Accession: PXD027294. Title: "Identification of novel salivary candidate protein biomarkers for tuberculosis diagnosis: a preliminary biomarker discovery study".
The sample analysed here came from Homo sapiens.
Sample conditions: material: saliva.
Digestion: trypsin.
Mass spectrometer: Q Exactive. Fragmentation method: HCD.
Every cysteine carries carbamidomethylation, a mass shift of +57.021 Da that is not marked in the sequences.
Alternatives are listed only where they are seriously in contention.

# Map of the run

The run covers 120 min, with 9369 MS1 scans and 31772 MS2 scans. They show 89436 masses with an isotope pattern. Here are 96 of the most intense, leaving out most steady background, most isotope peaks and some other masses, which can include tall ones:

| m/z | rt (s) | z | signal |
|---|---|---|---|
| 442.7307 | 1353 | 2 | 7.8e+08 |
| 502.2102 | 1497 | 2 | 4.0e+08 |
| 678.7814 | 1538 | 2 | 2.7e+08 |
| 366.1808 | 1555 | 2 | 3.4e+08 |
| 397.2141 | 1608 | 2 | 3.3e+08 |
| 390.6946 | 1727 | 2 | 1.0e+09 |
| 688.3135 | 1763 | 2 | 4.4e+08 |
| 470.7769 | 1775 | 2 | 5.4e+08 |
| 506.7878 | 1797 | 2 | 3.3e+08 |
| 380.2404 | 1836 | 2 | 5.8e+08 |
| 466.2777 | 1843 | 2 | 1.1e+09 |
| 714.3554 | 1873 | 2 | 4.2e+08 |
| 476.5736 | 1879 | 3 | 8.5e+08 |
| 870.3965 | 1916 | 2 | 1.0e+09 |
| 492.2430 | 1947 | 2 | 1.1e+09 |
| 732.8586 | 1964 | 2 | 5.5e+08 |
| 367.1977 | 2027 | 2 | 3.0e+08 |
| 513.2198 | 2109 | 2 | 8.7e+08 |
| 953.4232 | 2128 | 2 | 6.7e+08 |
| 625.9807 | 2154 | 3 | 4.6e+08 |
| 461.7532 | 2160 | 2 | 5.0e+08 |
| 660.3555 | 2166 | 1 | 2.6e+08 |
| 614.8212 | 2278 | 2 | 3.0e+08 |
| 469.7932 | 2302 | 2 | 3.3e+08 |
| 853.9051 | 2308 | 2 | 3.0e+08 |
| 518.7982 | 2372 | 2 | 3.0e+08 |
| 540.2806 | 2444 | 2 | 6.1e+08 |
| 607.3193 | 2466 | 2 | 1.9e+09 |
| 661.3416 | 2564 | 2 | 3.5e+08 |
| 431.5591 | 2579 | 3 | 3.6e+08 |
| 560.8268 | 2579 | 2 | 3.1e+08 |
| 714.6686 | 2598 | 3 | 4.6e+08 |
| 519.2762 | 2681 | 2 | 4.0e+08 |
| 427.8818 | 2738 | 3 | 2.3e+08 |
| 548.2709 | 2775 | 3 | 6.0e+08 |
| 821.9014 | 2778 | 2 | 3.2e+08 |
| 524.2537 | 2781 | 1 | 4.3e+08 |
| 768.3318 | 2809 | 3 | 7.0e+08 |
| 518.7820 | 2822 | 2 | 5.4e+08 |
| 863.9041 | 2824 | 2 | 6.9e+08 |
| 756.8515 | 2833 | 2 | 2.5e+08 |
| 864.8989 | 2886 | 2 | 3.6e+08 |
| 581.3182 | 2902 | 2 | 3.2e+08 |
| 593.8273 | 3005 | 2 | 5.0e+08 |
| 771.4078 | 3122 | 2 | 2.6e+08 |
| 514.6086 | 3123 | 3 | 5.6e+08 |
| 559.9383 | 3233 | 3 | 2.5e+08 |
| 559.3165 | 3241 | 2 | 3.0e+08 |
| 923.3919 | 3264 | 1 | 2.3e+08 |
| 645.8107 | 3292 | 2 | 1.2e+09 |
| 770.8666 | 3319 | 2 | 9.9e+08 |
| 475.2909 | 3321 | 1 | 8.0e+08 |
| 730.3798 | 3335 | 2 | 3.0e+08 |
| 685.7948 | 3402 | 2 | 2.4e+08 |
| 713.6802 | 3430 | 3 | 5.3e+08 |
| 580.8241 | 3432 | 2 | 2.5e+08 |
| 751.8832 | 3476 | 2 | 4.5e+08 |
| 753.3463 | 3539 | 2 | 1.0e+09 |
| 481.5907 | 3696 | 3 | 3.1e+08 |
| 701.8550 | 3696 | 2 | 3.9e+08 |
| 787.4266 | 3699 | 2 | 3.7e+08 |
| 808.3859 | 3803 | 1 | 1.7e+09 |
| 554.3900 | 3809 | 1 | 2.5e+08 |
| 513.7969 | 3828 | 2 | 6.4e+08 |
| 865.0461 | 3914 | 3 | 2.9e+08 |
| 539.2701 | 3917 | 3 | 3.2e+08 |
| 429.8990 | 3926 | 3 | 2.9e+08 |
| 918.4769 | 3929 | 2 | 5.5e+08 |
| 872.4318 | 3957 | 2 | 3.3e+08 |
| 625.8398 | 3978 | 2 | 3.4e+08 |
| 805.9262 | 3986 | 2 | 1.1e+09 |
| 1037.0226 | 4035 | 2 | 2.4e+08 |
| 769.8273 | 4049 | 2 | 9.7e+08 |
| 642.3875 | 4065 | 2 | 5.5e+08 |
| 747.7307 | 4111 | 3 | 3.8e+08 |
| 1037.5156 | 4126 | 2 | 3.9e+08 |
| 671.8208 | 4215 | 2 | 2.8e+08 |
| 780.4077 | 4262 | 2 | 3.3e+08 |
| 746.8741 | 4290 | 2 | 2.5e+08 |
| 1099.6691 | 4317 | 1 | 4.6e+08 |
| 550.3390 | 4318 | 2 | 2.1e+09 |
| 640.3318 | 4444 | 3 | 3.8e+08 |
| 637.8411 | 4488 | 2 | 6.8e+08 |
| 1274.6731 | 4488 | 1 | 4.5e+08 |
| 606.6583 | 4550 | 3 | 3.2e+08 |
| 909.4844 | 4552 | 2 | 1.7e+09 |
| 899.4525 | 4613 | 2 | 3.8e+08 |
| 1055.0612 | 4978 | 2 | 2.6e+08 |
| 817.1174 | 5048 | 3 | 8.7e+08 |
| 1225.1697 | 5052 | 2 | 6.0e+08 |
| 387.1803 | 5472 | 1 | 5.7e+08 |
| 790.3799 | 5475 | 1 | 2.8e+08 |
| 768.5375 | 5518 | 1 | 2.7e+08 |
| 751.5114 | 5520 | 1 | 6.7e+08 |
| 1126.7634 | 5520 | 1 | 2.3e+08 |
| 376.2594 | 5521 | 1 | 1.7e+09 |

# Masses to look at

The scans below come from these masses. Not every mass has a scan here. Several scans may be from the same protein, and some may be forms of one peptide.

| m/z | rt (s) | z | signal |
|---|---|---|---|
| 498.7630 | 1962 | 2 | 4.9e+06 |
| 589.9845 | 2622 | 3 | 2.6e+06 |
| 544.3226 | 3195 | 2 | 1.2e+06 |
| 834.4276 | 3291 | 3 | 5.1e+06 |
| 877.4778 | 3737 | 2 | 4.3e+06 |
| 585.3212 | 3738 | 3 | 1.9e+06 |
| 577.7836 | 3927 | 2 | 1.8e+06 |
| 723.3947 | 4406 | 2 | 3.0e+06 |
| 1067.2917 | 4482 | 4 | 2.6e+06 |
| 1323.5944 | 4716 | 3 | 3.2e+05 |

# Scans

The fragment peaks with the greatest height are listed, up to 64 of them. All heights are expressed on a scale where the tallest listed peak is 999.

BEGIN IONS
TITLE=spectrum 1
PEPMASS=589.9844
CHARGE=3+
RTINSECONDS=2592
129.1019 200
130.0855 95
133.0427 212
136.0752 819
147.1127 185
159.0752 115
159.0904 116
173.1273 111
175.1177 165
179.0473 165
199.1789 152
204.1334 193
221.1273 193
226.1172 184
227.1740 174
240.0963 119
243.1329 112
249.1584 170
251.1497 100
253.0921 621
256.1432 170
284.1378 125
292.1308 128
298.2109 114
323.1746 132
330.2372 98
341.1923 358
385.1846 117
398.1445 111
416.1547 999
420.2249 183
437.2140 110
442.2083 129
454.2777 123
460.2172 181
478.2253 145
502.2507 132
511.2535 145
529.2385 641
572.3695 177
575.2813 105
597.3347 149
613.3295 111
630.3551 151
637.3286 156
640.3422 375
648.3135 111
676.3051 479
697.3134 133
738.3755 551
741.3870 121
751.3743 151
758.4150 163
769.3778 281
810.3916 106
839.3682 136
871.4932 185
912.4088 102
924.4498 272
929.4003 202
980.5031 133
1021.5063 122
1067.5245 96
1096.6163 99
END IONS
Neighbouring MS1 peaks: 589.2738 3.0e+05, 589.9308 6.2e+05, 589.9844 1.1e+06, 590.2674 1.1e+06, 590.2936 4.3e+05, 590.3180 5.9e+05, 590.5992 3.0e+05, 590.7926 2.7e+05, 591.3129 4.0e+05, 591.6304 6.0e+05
Proposed sequence: QTFTPPPQLQQQQVK - confident, 99%
Ion assignments:
147.11 y1
630.36 y5
758.42 y6
871.49 y7
1096.62 y9
597.33 y10²⁺
478.23 b4
575.28 b5
129.10 y1-H2O
130.09 y1-NH3
613.33 y5-NH3
741.39 y6-NH3
460.22 b4-H2O
751.37 b7-H2O

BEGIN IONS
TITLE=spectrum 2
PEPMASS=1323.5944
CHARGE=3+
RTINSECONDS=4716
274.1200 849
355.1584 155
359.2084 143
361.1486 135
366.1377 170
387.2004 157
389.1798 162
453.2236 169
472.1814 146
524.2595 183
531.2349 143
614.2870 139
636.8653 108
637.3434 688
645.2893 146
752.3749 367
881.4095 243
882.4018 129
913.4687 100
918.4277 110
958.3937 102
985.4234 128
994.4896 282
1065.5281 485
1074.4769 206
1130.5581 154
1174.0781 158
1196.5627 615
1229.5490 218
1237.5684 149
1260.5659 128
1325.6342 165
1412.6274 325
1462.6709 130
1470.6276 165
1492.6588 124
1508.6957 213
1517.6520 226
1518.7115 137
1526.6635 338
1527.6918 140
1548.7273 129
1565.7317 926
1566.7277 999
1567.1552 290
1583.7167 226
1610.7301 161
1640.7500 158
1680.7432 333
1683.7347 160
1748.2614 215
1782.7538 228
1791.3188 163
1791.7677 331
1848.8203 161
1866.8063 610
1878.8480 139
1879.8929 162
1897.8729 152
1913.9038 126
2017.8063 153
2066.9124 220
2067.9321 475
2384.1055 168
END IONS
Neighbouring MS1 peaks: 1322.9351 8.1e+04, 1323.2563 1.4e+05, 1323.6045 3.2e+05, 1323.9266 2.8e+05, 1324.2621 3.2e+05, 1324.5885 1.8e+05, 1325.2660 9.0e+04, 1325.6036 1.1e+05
Proposed sequence: MAAISESN(deam)INLCGSHCGVSIGEDGPSQMALEDLAMFR - possible, 55% or MAAISESNIN(deam)LCGSHCGVSIGEDGPSQMALEDLAMFR - unlikely, 35%
Too few site-determining ions to place the modification firmly.
Ion assignments (first sequence):
453.22 y3
524.26 y4
637.34 y5
752.37 y6
881.41 y7
994.49 y8
1065.53 y9
1196.56 y10
1508.70 y13
1565.73 y14
1680.74 y15
1866.81 y17
2066.91 y19
1260.57 y23²⁺
1412.63 y26²⁺
1683.73 y31²⁺
1748.26 y32²⁺
1791.77 y33²⁺
274.12 b3
387.20 b4
918.43 b9
1548.73 y14-NH3
1848.82 y17-H2O
1517.65 y28-NH3²⁺
1782.75 y33-H2O²⁺
359.21 a4
1566.73 y14 M+1
2067.93 y19 M+1

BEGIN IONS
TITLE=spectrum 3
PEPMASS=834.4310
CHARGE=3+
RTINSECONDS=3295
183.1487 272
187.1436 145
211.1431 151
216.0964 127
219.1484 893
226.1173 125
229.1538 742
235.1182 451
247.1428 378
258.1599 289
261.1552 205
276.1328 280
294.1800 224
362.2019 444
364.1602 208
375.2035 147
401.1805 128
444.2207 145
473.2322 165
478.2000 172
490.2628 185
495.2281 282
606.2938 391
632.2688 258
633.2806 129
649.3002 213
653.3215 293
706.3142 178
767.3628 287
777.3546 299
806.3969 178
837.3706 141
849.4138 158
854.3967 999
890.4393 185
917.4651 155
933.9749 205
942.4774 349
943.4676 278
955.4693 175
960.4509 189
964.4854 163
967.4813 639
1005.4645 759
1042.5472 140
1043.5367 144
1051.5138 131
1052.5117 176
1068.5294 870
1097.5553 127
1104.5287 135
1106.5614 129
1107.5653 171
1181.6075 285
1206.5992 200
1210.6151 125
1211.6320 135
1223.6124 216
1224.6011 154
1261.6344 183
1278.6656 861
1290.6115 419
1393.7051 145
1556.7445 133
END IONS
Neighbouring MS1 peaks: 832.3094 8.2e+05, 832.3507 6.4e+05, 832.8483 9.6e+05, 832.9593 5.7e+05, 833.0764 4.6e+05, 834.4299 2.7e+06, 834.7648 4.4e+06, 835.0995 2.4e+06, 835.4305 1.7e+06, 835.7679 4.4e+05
Proposed sequence: VFQSLPHENK(carb)PLTLSNYQTNK - probable, 90%
Ion assignments:
261.16 y2
362.20 y3
490.26 y4
653.32 y5
767.36 y6
854.40 y7
967.48 y8
1068.53 y9
1181.61 y10
1278.67 y11
247.14 b2
375.20 b3
1052.51 b9
1223.61 b10
473.23 y4-NH3
837.37 y7-NH3
1261.63 y11-NH3
955.47 y16-NH3²⁺
444.22 b4-H2O
219.15 a2
183.15 internal LP-CO
211.14 internal LP
216.10 internal QS
235.12 internal PH
276.13 internal FQ
364.16 internal PHE
478.20 internal PHEN
649.30 internal PHENK(carb)

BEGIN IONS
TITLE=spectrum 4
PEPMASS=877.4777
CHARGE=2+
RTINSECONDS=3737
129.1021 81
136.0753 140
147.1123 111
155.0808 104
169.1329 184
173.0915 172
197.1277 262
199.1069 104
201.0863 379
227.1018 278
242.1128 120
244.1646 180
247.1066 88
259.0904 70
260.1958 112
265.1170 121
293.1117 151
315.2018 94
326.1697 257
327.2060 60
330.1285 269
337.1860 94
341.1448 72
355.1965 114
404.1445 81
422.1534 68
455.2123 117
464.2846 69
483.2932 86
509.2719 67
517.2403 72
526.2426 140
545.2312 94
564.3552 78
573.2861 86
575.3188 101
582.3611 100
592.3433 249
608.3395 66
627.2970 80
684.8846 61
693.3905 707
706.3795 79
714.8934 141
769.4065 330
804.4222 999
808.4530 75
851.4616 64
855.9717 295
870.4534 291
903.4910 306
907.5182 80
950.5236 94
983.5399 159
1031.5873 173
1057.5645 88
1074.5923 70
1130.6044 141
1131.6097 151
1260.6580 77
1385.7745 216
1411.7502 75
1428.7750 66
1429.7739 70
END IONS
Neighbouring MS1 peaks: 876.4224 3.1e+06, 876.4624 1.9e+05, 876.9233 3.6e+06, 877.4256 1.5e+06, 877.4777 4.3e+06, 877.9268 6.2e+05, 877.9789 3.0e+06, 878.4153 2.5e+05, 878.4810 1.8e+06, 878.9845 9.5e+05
Proposed sequence: VPEPGSIK(carb)VPDQGFIK - probable, 90%
Ion assignments:
147.11 y1
260.20 y2
464.28 y4
592.34 y5
804.42 y7
903.49 y8
1074.59 y9
1428.78 y13
714.89 y13²⁺
197.13 b2
326.17 b3
851.46 b8
950.52 b9
129.10 y1-H2O
575.32 y5-NH3
1057.56 y9-NH3
1411.75 y13-NH3
706.38 y13-NH3²⁺
169.13 a2
242.11 internal PGS
341.14 internal PDQ
355.20 internal PGSI
545.23 internal PDQGF
1429.77 y13 M+1

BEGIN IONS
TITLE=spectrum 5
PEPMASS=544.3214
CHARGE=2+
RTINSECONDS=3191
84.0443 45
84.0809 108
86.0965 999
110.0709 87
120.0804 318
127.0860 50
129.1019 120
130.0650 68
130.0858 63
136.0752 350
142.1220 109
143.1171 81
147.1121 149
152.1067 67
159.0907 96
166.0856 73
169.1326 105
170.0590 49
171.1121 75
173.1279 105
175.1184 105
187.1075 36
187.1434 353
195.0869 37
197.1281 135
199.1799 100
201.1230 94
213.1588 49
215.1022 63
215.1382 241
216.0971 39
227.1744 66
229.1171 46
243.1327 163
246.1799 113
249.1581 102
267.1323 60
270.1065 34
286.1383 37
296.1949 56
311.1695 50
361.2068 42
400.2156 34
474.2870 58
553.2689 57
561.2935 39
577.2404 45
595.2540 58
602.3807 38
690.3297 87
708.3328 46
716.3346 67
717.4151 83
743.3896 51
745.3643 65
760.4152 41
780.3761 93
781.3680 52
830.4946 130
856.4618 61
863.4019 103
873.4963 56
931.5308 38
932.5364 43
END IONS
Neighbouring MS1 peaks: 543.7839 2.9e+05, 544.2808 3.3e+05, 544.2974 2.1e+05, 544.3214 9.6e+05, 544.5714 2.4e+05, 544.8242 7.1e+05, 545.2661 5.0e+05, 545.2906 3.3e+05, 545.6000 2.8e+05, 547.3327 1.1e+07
Proposed sequence: LTLDK(carb)LDVK - probable, 90%
Ion assignments:
147.11 y1
246.18 y2
361.21 y3
474.29 y4
760.42 y6
873.50 y7
215.14 b2
129.10 y1-H2O
130.09 y1-NH3
743.39 y6-NH3
197.13 b2-H2O
187.14 a2
400.22 internal LDK(carb)
84.08 Imm-K-NH3
86.10 Imm-L/I

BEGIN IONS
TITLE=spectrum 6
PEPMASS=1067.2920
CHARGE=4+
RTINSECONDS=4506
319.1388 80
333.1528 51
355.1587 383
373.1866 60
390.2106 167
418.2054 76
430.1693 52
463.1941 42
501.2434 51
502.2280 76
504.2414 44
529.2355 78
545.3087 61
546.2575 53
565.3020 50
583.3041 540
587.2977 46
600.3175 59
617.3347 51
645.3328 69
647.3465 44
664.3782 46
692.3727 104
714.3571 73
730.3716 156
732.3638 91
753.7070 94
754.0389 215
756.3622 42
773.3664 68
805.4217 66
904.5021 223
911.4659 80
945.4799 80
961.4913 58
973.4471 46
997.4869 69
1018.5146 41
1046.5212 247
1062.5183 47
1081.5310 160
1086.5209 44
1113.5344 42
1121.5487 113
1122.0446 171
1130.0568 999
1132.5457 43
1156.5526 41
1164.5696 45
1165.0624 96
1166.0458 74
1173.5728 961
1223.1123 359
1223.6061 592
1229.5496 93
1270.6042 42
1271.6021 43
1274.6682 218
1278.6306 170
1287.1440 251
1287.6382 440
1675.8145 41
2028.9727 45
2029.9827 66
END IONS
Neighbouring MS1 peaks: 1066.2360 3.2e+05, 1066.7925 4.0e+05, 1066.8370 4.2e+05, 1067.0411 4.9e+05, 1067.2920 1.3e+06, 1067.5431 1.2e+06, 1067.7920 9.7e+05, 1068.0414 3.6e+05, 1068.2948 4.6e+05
Proposed sequence: IAPFEEQMRGLMAQTPSLEVVFLYTGLEGAPASPDNQTR with an M+2 precursor - unlikely, 35% or ILDFHPVTMATFTMTLARVCLCPMIIGRGNDQVAISSK with an M+2 precursor - unlikely, 10%
The evidence is split between these peptides.
Ion assignments (first sequence):
1113.53 y11
1018.51 y19²⁺
1132.55 y21²⁺
1164.57 b21²⁺
501.24 y4-NH3
1223.61 y23-H2O²⁺
1062.52 precursor-NH3⁴⁺
1165.06 b21²⁺ M+1

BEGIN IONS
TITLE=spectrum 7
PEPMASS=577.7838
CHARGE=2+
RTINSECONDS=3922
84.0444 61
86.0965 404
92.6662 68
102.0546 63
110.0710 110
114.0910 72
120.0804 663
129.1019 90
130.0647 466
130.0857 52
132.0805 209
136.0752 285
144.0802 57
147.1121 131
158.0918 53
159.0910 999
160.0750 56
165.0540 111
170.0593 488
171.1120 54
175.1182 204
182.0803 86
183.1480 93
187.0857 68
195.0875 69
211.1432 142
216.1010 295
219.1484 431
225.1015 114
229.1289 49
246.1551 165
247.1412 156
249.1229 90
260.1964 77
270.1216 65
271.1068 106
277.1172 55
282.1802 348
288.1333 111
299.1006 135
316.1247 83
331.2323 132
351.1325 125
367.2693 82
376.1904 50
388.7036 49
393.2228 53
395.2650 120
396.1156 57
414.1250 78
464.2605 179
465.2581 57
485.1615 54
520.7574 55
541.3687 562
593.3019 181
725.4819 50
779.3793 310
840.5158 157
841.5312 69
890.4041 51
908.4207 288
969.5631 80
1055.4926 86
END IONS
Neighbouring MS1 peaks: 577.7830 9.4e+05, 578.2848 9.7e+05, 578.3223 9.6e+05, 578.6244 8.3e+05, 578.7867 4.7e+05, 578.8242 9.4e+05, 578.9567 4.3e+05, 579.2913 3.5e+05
Proposed sequence: VFEWEAFAR - confident, 99%
Ion assignments:
175.12 y1
246.16 y2
393.22 y3
464.26 y4
593.30 y5
779.38 y6
908.42 y7
1055.49 y8
247.14 b2
158.09 y1-NH3
229.13 y2-NH3
890.40 y7-H2O
219.15 a2
84.04 Imm-E-H2O
102.05 Imm-E
120.08 Imm-F
159.09 Imm-W

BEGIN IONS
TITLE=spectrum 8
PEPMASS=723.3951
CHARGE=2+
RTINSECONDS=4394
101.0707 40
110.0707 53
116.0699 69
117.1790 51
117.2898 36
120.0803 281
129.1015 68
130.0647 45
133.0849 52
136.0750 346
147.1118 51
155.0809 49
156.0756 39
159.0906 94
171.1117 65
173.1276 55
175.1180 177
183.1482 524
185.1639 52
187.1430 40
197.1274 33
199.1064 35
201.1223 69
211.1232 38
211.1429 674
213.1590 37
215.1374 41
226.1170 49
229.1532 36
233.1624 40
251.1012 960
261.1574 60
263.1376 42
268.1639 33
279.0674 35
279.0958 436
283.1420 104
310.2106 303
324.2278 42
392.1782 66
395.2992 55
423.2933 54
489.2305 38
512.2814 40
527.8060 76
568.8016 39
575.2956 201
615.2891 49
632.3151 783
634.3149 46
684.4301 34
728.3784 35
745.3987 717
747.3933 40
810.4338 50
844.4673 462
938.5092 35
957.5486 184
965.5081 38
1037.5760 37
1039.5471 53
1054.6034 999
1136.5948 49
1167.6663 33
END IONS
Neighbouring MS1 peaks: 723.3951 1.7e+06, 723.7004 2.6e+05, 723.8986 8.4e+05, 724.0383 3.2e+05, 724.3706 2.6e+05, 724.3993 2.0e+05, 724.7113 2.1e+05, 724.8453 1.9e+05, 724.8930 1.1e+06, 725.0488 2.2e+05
Proposed sequence: DYLPLVLGPTAMR - confident, 99%
Ion assignments:
175.12 y1
575.30 y5
632.32 y6
745.40 y7
844.47 y8
957.55 y9
1054.60 y10
527.81 y10²⁺
279.10 b2
392.18 b3
489.23 b4
615.29 y6-NH3
728.38 y7-NH3
1037.58 y10-NH3
251.10 a2
155.08 internal GP
171.11 internal LG
183.15 internal LP-CO
185.16 internal LV-CO
199.11 internal PT
211.14 internal LP
213.16 internal LV
268.16 internal LGP
310.21 internal PLV
324.23 internal LPL
423.29 internal LPLV
136.08 Imm-Y

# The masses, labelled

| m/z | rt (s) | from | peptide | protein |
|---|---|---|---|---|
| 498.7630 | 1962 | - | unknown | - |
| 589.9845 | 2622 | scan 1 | QTFTPPPQLQQQQVK | SPRR3 |
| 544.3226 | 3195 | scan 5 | LTLDK(carb)LDVK | PGK1 |
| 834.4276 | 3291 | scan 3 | VFQSLPHENK(carb)PLTLSNYQTNK | CSTB |
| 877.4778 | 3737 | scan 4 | VPEPGSIK(carb)VPDQGFIK | SPRR3 |
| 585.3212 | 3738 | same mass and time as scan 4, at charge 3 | VPEPGSIK(carb)VPDQGFIK | SPRR3 |
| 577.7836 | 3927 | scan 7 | VFEWEAFAR | PGK1 |
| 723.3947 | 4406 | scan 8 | DYLPLVLGPTAMR | MPO |
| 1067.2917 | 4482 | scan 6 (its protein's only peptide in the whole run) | IAPFEEQMRGLMAQTPSLEVVFLYTGLEGAPASPDNQTR with an M+2 precursor (only a guess) | PIH1D1, if the peptide is right (rests on one peptide) |
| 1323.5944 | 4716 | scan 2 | MAAISESN(deam)INLCGSHCGVSIGEDGPSQMALEDLAMFR (site uncertain) | TKT |

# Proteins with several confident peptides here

- Scans 1 and 4: 2 peptides of Small proline-rich protein 3 (SPRR3, Q9UBC9). These scans cover residues 8-22 and 109-124 of its 169 residues.
- Scans 5 and 7: 2 peptides of Phosphoglycerate kinase 1 (PGK1, P00558). These scans cover residues 7-15 and 342-350 of its 417 residues.